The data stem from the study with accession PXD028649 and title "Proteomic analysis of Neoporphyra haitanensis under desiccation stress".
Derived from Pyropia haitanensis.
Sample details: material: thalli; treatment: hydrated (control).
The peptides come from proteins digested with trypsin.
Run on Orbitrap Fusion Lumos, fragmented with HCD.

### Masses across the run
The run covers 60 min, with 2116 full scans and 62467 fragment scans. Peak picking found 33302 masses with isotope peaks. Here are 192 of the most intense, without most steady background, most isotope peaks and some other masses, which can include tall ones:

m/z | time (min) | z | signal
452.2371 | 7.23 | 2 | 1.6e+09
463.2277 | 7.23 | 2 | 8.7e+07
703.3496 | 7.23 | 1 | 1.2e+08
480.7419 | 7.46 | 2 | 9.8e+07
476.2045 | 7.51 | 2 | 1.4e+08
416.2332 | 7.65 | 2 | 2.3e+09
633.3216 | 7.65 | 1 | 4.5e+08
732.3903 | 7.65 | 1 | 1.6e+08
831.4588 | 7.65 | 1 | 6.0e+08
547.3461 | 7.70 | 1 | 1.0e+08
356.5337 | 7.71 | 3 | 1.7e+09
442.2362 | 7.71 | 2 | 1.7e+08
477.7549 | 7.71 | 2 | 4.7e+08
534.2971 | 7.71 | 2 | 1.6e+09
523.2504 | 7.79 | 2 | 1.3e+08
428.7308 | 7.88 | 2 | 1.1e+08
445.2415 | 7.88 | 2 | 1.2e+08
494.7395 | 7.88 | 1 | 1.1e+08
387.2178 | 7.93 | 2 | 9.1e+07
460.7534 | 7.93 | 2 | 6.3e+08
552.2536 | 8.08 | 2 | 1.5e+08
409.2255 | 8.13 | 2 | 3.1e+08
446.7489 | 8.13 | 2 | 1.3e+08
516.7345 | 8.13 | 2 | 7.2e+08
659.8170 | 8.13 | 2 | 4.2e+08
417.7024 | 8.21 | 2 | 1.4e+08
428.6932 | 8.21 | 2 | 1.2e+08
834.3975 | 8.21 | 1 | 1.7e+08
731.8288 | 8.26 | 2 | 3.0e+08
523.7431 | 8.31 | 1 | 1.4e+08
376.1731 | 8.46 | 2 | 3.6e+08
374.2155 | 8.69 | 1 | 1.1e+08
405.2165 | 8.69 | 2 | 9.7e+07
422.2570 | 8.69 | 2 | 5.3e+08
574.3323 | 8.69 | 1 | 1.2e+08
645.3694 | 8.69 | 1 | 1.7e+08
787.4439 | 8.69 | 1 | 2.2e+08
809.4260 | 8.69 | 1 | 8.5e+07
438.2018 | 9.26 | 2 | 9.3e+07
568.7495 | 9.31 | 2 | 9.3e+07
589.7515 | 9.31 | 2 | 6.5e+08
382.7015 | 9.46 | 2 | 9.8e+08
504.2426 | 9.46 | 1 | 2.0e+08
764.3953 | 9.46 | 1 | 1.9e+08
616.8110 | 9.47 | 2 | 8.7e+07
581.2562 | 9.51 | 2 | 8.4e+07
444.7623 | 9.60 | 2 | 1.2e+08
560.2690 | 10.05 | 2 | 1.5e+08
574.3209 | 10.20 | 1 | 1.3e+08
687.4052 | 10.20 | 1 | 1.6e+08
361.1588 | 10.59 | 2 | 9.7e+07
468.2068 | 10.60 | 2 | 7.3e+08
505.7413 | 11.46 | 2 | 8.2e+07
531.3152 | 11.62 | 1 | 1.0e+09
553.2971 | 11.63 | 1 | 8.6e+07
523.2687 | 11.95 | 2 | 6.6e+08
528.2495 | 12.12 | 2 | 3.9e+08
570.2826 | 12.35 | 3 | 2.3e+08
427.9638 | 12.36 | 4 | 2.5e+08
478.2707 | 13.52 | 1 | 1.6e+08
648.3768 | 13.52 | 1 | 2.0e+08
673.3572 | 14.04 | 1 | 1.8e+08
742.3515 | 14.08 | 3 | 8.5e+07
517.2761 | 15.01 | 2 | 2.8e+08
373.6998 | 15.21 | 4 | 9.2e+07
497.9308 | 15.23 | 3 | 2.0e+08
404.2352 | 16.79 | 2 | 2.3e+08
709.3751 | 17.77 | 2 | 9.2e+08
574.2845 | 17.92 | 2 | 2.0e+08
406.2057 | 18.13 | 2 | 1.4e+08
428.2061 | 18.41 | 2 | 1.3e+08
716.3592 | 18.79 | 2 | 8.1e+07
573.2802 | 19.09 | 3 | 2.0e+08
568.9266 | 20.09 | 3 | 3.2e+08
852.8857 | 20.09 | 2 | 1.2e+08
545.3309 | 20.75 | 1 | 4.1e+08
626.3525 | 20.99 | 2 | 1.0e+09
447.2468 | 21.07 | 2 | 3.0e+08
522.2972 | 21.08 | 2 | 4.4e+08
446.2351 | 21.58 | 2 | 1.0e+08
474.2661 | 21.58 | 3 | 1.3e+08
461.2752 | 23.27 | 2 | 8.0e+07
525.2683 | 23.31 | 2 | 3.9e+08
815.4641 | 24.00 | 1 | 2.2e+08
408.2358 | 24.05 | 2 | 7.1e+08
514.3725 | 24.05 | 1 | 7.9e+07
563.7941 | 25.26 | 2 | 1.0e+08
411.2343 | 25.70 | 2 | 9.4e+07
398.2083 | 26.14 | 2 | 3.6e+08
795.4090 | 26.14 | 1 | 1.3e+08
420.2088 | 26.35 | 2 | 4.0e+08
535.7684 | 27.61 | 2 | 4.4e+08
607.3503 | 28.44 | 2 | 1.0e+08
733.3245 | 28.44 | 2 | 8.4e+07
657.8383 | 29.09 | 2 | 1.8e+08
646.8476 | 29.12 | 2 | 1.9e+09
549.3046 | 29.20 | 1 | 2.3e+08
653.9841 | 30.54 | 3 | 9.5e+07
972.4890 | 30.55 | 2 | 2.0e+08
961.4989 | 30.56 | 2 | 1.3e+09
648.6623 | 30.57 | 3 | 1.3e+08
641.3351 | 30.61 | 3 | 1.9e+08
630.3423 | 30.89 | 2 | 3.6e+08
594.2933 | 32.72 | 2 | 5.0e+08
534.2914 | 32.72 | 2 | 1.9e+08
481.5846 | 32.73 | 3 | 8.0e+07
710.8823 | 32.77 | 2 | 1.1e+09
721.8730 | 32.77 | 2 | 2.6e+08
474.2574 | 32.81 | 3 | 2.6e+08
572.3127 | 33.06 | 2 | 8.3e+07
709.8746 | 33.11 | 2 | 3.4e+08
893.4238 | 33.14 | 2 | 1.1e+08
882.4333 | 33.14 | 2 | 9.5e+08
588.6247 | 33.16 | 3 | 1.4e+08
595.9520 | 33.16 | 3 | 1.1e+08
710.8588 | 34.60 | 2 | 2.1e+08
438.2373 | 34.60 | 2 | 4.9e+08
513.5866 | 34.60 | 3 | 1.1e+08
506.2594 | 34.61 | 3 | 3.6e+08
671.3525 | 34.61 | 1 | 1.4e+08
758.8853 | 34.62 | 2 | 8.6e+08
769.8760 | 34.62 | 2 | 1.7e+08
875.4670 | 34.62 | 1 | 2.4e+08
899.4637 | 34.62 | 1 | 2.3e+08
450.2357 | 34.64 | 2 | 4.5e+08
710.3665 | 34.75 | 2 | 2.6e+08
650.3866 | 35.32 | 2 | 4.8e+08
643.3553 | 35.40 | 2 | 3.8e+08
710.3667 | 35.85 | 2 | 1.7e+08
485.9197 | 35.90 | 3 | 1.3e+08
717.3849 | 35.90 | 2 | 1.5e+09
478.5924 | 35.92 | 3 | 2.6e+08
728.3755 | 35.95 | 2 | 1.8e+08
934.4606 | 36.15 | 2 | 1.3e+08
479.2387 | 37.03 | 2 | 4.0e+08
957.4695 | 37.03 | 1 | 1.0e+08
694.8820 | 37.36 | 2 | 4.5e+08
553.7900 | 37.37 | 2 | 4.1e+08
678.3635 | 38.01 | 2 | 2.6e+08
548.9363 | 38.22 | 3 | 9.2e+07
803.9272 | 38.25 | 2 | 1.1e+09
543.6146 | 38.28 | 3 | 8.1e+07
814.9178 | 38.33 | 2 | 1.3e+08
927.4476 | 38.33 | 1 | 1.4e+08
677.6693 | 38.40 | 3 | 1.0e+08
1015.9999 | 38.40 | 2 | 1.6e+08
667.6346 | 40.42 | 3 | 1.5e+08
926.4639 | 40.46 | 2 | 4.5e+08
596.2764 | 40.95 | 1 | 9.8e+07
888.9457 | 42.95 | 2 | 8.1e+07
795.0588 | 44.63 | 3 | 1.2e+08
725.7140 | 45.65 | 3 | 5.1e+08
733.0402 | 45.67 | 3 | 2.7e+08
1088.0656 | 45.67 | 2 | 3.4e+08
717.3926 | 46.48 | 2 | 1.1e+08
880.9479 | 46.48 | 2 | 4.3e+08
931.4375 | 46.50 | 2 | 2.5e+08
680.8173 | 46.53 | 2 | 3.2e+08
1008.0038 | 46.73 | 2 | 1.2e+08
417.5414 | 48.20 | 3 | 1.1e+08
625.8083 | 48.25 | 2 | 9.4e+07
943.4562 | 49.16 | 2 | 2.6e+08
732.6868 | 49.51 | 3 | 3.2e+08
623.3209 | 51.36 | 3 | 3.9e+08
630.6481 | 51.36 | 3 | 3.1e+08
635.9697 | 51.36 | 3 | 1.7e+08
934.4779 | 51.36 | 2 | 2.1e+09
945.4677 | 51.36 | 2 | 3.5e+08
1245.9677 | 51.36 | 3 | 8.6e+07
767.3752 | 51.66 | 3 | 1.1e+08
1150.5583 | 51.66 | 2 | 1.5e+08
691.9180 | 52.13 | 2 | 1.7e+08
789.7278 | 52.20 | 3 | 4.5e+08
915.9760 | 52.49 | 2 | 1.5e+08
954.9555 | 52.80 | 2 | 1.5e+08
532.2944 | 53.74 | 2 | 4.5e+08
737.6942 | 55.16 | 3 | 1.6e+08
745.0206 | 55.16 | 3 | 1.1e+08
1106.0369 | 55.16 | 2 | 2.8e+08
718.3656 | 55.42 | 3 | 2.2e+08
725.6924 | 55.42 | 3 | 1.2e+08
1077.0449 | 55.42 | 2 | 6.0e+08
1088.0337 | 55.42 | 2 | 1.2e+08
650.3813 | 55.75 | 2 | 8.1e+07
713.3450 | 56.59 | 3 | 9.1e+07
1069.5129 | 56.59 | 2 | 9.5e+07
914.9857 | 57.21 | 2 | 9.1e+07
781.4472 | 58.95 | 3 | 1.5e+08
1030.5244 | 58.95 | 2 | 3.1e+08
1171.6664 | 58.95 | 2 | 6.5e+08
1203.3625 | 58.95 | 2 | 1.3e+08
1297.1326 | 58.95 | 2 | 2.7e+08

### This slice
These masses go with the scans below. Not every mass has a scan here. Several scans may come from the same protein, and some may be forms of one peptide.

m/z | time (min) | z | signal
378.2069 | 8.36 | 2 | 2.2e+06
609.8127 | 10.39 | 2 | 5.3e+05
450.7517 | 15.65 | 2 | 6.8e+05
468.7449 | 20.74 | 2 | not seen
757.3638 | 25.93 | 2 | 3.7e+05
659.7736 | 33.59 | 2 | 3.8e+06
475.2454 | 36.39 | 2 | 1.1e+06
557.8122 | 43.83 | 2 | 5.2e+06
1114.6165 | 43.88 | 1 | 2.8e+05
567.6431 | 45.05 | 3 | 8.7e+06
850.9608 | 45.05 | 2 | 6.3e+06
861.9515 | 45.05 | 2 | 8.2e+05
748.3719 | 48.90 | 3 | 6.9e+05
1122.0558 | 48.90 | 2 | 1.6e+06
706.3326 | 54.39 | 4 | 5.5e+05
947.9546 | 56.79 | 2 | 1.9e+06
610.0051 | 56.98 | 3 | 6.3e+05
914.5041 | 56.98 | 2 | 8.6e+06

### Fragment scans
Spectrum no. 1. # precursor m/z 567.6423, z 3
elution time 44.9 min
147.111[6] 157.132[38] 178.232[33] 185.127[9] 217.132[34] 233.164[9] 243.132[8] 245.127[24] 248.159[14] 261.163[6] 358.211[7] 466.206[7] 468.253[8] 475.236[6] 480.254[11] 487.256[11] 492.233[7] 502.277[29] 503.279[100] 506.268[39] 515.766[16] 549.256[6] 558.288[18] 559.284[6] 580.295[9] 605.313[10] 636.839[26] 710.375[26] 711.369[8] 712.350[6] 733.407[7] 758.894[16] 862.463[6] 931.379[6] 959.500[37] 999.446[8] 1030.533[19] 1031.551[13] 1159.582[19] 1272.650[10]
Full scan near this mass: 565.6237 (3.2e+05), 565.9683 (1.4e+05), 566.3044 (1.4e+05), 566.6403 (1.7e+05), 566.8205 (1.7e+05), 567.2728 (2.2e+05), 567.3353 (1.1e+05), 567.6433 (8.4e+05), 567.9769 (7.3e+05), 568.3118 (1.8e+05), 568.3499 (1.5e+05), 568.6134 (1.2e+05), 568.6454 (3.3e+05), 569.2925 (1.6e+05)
Peptide candidates:
#1 AIPFLEAPEKLDETK, 99%
Source protein: Uncharacterized protein (I4F81_002723, A0ACC3BQ75, Pyropia yezoensis)
Peak annotations:
147.111 y1
157.132 a2
185.127 b2
217.132 internal-PF-CO
243.132 internal-LE
245.127 internal-PF
248.159 y2
358.211 internal-IPF
480.254 y8++
487.256 internal-PFLE
492.233 y4
506.268 y13+++
515.766 y9++
558.288 internal-PFLEA
580.295 y10++
605.313 y5
636.839 y11++
710.375 y12++
712.350 internal-PEKLDE
733.407 y6
758.894 y13++
862.463 y7
959.500 y8
1030.533 y9
1159.582 y10
1272.650 y11

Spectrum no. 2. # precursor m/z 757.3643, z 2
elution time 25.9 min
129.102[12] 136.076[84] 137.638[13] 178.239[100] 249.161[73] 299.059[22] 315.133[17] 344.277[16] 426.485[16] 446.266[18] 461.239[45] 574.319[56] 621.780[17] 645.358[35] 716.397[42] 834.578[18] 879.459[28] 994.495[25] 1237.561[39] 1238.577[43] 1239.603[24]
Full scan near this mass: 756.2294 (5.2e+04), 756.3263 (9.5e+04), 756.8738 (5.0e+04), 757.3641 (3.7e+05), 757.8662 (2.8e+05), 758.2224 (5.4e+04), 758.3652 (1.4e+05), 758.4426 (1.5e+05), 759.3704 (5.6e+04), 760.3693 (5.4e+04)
Peptide candidates:
#1 YLDQDYAAQGELK, 99%
Source protein: Uncharacterized protein (I4F81_002723, A0ACC3BQ75, Pyropia yezoensis)
Peak annotations:
129.102 y1-H2O
136.076 imm. Y
249.161 a2
315.133 internal-QGE
446.266 y4
574.319 y5
645.358 y6
716.397 y7
879.459 y8
994.495 y9
1237.561 y11

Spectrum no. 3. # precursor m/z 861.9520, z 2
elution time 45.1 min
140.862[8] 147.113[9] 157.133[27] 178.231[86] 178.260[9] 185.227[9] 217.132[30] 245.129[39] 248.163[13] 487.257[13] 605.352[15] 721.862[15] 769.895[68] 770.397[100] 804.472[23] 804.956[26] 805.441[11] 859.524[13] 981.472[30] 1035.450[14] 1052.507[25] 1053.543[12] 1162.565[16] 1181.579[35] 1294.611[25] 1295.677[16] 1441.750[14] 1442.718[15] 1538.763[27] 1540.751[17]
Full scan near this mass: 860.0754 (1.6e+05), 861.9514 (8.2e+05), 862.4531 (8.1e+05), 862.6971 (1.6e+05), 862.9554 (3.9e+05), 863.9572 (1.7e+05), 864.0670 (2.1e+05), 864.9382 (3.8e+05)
Peptide candidates:
#1 AIPFLEAPEKLDETK with a sodium ion in place of a proton (+21.982 Da); the site is not settled, 40%
Source protein: Uncharacterized protein (I4F81_002723, A0ACC3BQ75, Pyropia yezoensis), if the peptide is right
Peak annotations:
147.113 y1
157.133 a2
248.163 y2
487.257 internal-PFLE
769.895 y13++
770.397 y13++ M+1
981.472 y8
1052.507 y9
1181.579 y10
1538.763 y13

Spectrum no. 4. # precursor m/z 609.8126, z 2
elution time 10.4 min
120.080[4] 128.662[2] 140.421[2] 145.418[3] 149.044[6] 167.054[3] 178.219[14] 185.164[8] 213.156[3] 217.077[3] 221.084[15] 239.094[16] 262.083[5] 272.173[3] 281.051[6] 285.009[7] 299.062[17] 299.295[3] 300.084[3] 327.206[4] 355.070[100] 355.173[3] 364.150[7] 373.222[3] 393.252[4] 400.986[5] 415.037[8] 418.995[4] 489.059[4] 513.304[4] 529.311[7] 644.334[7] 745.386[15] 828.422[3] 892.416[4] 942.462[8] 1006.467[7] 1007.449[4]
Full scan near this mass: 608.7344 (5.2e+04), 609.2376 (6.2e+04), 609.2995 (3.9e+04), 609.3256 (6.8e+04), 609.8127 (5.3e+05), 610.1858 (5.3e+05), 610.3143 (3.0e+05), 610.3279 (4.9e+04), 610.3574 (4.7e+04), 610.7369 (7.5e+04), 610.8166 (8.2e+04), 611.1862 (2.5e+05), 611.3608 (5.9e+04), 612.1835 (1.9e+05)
Peptide candidates:
#1 IVNM(ox)TN(deam)GVTPR, 99%
Source protein: Uncharacterized protein (I4F81_011762, A0ACC3CG76, Pyropia yezoensis)
Peak annotations:
185.164 a2
213.156 b2
272.173 y2
327.206 b3
373.222 y3
529.311 y5
644.334 y6
745.386 y7
828.422 y8-CH4SO
892.416 y8
942.462 y9-CH4SO
1006.467 y9

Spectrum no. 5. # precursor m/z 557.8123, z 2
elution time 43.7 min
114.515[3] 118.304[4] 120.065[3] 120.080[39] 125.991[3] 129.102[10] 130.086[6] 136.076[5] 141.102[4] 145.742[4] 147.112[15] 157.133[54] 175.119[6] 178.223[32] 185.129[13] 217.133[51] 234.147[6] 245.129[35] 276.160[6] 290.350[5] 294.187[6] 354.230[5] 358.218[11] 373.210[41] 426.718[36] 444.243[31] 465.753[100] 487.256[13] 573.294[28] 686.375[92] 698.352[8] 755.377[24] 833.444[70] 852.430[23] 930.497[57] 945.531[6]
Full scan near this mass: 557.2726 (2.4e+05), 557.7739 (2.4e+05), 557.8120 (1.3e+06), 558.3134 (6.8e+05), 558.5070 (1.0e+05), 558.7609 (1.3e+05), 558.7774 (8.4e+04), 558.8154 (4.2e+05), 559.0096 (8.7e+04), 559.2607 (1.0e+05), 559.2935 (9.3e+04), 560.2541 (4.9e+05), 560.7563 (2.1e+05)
Relative to scan 1, this peptide measures about 586.30 Da lighter. The peaks in common include scan 1's b2 and y1. Shifted by that mass, divided by the ion's charge: scan 1's y7 to 276.160 (y2 here), y8 to 373.210 (y3 here), y9 to 444.243 (y4 here), y10 to 573.294 (y5 here), y13++ to 465.753 (y8++ here).
Peptide candidates:
#1 AIPFLEAPEK, 99%
Source protein: Uncharacterized protein (I4F81_002723, A0ACC3BQ75, Pyropia yezoensis)
Peak annotations:
120.080 imm. F
129.102 y1-H2O
130.086 y1-NH3
147.112 y1
157.133 a2
185.129 b2
217.133 internal-PF-CO
245.129 internal-PF
276.160 y2
373.210 y3
444.243 y4
465.753 y8++
487.256 internal-PFLE
573.294 y5
686.375 y6
833.444 y7
930.497 y8

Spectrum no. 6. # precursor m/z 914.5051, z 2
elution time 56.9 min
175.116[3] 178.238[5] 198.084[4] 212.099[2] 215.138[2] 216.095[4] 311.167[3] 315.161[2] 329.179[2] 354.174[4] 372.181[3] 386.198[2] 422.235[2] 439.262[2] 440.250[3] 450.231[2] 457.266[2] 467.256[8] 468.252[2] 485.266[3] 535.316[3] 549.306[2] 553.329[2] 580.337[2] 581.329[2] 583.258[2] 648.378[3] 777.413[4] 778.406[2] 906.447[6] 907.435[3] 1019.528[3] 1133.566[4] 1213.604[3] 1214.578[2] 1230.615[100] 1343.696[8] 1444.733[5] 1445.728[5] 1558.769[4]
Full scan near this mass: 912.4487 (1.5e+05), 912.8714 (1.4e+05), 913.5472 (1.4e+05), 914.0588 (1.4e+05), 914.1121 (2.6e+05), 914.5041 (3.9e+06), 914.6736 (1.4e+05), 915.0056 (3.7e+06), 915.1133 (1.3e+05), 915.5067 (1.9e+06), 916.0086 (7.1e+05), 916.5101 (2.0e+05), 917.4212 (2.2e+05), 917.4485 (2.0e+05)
Peptide candidates:
#1 IGVNTLPNIEEVNIFR, 90%
Source protein: Uncharacterized protein (I4F81_001902, A0ACC3BMX3, Pyropia yezoensis)
Peak annotations:
175.116 y1
467.256 b5-H2O
485.266 b5
549.306 y4
580.337 b6-H2O
581.329 b6-NH3
648.378 y5
777.413 y6
906.447 y7
1019.528 y8
1133.566 y9
1213.604 y10-NH3
1230.615 y10
1343.696 y11

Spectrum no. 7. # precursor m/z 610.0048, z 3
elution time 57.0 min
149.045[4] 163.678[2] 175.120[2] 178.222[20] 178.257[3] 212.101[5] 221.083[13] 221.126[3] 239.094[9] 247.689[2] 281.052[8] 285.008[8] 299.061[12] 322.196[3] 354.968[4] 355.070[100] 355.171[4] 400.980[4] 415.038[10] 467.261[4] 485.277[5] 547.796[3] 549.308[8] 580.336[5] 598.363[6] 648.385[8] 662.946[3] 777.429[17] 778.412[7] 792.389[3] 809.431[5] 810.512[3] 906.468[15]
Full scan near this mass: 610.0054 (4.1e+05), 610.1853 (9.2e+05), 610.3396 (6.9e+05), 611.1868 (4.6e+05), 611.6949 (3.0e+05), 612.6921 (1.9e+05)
The same neutral mass as scan 6, in a different charge state and at about the same time. The peaks in common include scan 6's b5, y1, y4, y5 and y6.
Peptide candidates:
#1 IGVNTLPNIEEVNIFR, 90%
Source protein: Uncharacterized protein (I4F81_001902, A0ACC3BMX3, Pyropia yezoensis)
Peak annotations:
175.120 y1
467.261 b5-H2O
485.277 b5
549.308 y4
580.336 b6-H2O
598.363 b6
648.385 y5
777.429 y6
906.468 y7

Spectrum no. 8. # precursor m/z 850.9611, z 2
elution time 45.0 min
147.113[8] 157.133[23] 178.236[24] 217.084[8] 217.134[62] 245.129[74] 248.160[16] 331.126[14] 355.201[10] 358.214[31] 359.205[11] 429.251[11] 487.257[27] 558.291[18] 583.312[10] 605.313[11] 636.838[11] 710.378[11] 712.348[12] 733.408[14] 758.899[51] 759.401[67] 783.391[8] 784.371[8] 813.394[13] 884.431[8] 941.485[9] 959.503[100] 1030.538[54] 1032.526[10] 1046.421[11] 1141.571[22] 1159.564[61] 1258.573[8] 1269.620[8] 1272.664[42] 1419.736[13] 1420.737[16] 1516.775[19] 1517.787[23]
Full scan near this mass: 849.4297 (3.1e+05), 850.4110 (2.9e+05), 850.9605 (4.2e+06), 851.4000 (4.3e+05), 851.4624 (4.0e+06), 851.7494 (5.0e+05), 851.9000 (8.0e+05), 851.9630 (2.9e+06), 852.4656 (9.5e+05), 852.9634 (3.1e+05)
Same neutral mass as scan 1, at another charge and at about the same time. Shared peaks include scan 1's y5, y6, y8, y9, y11, y11++, y12++ and y13++.
Peptide candidates:
#1 AIPFLEAPEKLDETK, 99%
Source protein: Uncharacterized protein (I4F81_002723, A0ACC3BQ75, Pyropia yezoensis)
Peak annotations:
147.113 y1
157.133 a2
217.134 internal-PF-CO
245.129 internal-PF
248.160 y2
358.214 internal-IPF
429.251 b4
487.257 internal-PFLE
558.291 internal-PFLEA
583.312 internal-PEKLD
605.313 y5
636.838 y11++
710.378 y12++
712.348 internal-PEKLDE
733.408 y6
758.899 y13++
759.401 y13++ M+1
941.485 y8-H2O
959.503 y8
1030.538 y9
1141.571 y10-H2O
1272.664 y11
1419.736 y12
1420.737 y12 M+1
1516.775 y13
1517.787 y13 M+1

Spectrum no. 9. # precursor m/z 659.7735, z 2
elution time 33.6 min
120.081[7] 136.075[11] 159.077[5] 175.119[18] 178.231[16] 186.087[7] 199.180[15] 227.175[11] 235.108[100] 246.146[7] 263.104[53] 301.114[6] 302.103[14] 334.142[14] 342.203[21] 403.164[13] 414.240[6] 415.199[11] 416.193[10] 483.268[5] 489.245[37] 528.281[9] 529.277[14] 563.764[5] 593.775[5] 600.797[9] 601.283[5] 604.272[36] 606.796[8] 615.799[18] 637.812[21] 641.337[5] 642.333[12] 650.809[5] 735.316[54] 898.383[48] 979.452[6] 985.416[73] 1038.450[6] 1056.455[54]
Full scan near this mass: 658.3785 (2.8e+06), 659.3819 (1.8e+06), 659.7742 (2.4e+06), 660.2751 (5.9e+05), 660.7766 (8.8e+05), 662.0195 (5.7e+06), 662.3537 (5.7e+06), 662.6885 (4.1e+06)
Peptide candidates:
#1 DFASYMDAQDR, 99%
Source protein: Uncharacterized protein (I4F81_011762, A0ACC3CG76, Pyropia yezoensis)
Peak annotations:
120.081 imm. F
136.075 imm. Y
159.077 internal-AS
175.119 y1
235.108 a2
263.104 b2
334.142 b3
403.164 b4-H2O
489.245 y4
604.272 y5
735.316 y6
898.383 y7
985.416 y8
1038.450 y9-H2O
1056.455 y9

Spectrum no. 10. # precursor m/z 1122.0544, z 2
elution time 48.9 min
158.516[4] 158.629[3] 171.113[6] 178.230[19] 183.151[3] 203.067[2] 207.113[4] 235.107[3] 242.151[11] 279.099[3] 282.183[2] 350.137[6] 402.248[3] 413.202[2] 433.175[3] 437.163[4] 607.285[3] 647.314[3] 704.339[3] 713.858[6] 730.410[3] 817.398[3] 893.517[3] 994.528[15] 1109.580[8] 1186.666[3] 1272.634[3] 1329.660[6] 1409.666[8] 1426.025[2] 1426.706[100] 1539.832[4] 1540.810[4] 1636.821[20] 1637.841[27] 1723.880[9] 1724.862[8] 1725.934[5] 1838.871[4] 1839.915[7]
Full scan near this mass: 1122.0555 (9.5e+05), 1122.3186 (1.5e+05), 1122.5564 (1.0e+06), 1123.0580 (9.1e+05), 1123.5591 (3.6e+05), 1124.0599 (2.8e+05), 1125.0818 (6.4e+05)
Peptide candidates:
#1 AVAYDSPIPGYDTYNTLNLR, 99%
Source protein: Uncharacterized protein (I4F81_011762, A0ACC3CG76, Pyropia yezoensis)
Peak annotations:
171.113 b2
203.067 internal-DS
207.113 internal-AY-CO
235.107 internal-AY
242.151 b3
279.099 internal-YD
350.137 internal-AYD
402.248 y3
413.202 internal-DSPI
433.175 internal-PGYD
704.339 b7
713.858 y12++
730.410 y6
817.398 b8
994.528 y8
1109.580 y9
1272.634 y10
1329.660 y11
1409.666 y12-NH3
1426.706 y12
1636.821 y14
1723.880 y15
1838.871 y16

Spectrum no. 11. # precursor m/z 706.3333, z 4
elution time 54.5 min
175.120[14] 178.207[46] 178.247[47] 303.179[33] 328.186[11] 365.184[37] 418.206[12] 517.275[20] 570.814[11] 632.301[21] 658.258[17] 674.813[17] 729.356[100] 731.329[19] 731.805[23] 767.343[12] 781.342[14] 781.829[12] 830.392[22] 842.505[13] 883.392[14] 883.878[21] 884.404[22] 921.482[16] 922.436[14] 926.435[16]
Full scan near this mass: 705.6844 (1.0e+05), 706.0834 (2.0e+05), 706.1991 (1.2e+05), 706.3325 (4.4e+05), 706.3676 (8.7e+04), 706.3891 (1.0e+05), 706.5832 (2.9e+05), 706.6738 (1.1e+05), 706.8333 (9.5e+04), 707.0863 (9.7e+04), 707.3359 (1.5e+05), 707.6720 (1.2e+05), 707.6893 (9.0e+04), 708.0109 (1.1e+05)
Peptide candidates:
#1 EETEKDGEEHMFVFGLLTPDVDGAR with an M+1 precursor, 90%
Source protein: Uncharacterized protein (I4F81_011762, A0ACC3CG76, Pyropia yezoensis)
Peak annotations:
175.120 y1
303.179 y3
365.184 y7++
418.206 y4
517.275 y5
632.301 y6
658.258 b11++
729.356 y7
731.805 b12++
781.342 b13++
830.392 y8

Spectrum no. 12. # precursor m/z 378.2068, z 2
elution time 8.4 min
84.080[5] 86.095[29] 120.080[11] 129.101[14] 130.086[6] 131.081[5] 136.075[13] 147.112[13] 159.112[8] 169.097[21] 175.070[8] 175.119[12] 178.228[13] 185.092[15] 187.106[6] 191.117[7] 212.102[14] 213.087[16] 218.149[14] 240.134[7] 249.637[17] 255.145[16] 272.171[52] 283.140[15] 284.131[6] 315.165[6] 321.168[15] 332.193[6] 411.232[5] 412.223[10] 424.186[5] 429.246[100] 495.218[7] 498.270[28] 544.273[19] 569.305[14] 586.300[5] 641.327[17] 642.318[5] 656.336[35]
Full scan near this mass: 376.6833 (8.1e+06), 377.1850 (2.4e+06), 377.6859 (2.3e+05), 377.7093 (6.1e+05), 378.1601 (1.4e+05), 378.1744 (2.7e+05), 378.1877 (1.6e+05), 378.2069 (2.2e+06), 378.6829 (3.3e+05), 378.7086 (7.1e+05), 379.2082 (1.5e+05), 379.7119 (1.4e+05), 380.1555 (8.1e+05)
Peptide candidates:
#1 VSAPEPR, 95%
Source protein: Uncharacterized protein (I4F81_011762, A0ACC3CG76, Pyropia yezoensis)
Peak annotations:
159.112 a2
169.097 b2-H2O
175.119 y1
187.106 b2
240.134 b3-H2O
249.637 y4++
255.145 y2-NH3
272.171 y2
498.270 y4
569.305 y5
656.336 y6

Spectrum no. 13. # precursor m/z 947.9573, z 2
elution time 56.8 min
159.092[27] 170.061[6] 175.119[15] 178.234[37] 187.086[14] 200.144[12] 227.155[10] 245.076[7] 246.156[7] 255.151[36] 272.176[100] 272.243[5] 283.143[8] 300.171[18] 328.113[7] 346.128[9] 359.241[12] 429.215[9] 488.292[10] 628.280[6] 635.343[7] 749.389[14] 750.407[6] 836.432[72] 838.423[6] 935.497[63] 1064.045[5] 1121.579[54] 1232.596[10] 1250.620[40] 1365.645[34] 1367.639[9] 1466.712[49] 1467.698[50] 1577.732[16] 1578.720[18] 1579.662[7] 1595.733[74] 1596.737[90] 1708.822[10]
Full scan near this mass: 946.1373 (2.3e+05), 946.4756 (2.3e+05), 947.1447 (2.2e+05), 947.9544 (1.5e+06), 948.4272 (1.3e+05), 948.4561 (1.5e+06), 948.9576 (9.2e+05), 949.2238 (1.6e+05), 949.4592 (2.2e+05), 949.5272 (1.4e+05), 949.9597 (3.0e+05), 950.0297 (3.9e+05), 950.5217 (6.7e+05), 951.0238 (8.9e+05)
Peptide candidates:
#1 WIETDEWVSNFELAR, 99%
Source protein: Uncharacterized protein (I4F81_011762, A0ACC3CG76, Pyropia yezoensis)
Peak annotations:
159.092 imm. W
175.119 y1
245.076 internal-DE
246.156 y2
272.176 a2
300.171 b2
359.241 y3
429.215 b3
488.292 y4
635.343 y5
749.389 y6
836.432 y7
935.497 y8
1121.579 y9
1232.596 y10-H2O
1250.620 y10
1365.645 y11
1466.712 y12
1577.732 y13-H2O
1578.720 y13-NH3
1595.733 y13
1596.737 y13 M+1
1708.822 y14

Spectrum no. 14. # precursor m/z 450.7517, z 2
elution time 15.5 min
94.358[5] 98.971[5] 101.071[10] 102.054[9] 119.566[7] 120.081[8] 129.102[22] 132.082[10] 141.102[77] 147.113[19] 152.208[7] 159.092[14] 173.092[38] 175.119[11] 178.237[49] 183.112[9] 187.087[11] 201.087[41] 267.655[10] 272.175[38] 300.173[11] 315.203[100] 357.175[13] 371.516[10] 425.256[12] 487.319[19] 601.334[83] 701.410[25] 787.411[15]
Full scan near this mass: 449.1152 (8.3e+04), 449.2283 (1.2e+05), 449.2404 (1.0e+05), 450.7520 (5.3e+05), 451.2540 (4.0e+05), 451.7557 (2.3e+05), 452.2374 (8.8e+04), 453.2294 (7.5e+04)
Peptide candidates:
#1 LWSAQPAK, 90%
Source protein: Uncharacterized protein (I4F81_011762, A0ACC3CG76, Pyropia yezoensis)
Peak annotations:
101.071 imm. Q
129.102 y1-H2O
147.113 y1
159.092 imm. W
272.175 a2
300.173 b2
315.203 y3
601.334 y6
787.411 y7

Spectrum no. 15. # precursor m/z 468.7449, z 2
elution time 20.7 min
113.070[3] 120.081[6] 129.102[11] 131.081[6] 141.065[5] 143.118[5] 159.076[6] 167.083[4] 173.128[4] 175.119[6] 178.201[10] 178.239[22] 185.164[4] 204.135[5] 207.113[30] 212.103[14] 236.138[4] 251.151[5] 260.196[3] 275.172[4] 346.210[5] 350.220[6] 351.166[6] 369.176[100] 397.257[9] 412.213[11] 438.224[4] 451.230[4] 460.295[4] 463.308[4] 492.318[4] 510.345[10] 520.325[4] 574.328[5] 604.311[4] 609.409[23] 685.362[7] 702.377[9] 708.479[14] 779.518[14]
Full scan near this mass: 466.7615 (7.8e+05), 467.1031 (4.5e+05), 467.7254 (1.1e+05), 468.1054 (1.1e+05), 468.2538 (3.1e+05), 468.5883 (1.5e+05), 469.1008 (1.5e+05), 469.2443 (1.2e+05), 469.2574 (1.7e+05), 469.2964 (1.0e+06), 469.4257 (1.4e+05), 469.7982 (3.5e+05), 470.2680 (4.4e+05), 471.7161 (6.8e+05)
Peptide candidates:
#1 SFQDLAAGK, 99%
Source protein: Uncharacterized protein (I4F81_011762, A0ACC3CG76, Pyropia yezoensis)
Peak annotations:
120.081 imm. F
129.102 y1-H2O
204.135 y2
207.113 a2
275.172 y3
346.210 y4
702.377 y7
Probable co-eluting peptide: GTAVVLHLK (2+, m/z 469.30): b2 159.076, y2 260.196, y3 397.257, y5 609.409, y6 708.479, y7 779.518

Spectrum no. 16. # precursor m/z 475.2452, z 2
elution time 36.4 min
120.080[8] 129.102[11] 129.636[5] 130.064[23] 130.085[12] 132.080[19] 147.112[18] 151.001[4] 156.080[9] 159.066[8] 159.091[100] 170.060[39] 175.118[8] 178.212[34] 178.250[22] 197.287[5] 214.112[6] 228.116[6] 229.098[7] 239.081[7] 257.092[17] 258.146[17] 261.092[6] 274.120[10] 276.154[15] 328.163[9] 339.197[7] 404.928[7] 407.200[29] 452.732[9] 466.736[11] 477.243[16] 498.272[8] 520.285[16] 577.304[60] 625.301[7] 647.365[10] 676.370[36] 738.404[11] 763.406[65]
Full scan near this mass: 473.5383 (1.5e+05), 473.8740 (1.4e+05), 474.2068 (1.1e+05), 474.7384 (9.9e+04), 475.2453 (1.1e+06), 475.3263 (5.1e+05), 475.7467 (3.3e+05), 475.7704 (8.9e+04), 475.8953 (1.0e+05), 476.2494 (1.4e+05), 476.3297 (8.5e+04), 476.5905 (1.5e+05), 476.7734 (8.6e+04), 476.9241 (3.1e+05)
Peptide candidates:
#1 WSVGLMEK, 99%
Source protein: Uncharacterized protein (I4F81_011762, A0ACC3CG76, Pyropia yezoensis)
Peak annotations:
129.102 y1-H2O
130.085 y1-NH3
147.112 y1
159.091 imm. W
258.146 y2-H2O
261.092 internal-ME
274.120 b2
276.154 y2
407.200 y3
466.736 parent-NH3++
520.285 y4
577.304 y5
676.370 y6
763.406 y7

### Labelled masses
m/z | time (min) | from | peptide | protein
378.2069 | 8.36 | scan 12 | VSAPEPR | Uncharacterized protein (A0ACC3CG76)
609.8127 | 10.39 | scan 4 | IVNM(ox)TN(deam)GVTPR | Uncharacterized protein (A0ACC3CG76)
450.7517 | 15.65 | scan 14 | LWSAQPAK | Uncharacterized protein (A0ACC3CG76)
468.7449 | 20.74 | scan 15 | SFQDLAAGK | Uncharacterized protein (A0ACC3CG76)
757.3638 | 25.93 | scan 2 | YLDQDYAAQGELK | Uncharacterized protein (A0ACC3BQ75)
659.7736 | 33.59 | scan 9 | DFASYMDAQDR | Uncharacterized protein (A0ACC3CG76)
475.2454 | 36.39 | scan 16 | WSVGLMEK | Uncharacterized protein (A0ACC3CG76)
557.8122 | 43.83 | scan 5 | AIPFLEAPEK | Uncharacterized protein (A0ACC3BQ75)
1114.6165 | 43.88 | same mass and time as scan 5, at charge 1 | AIPFLEAPEK | Uncharacterized protein (A0ACC3BQ75)
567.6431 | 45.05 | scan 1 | AIPFLEAPEKLDETK | Uncharacterized protein (A0ACC3BQ75)
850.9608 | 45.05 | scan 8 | AIPFLEAPEKLDETK | Uncharacterized protein (A0ACC3BQ75)
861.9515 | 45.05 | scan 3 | AIPFLEAPEKLDETK + a sodium ion in place of a proton (+21.982 Da) (site open) (only a guess) | Uncharacterized protein (A0ACC3BQ75), if the peptide is right
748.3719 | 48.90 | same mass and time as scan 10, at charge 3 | AVAYDSPIPGYDTYNTLNLR | Uncharacterized protein (A0ACC3CG76)
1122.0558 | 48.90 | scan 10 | AVAYDSPIPGYDTYNTLNLR | Uncharacterized protein (A0ACC3CG76)
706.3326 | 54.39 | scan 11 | EETEKDGEEHMFVFGLLTPDVDGAR with an M+1 precursor | Uncharacterized protein (A0ACC3CG76)
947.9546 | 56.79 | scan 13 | WIETDEWVSNFELAR | Uncharacterized protein (A0ACC3CG76)
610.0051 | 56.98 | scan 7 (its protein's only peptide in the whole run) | IGVNTLPNIEEVNIFR | Uncharacterized protein (A0ACC3BMX3) (rests on one peptide)
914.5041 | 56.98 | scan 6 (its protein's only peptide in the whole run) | IGVNTLPNIEEVNIFR | Uncharacterized protein (A0ACC3BMX3) (rests on one peptide)

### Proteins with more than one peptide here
- Scans 1, 2, 5 and 8: 3 peptides of Uncharacterized protein (I4F81_002723, A0ACC3BQ75, Pyropia yezoensis). These scans cover residues 39-53 and 67-79 of its 200 residues. Scan 3 may belong here too.
- Scans 4, 9, 10, 11, 12, 13, 14, 15 and 16: 9 peptides of Uncharacterized protein (I4F81_011762, A0ACC3CG76, Pyropia yezoensis). These scans cover residues 8-23, 260-287, 416-423, 507-517, 534-548, 733-757 and 809-819 of its 883 residues.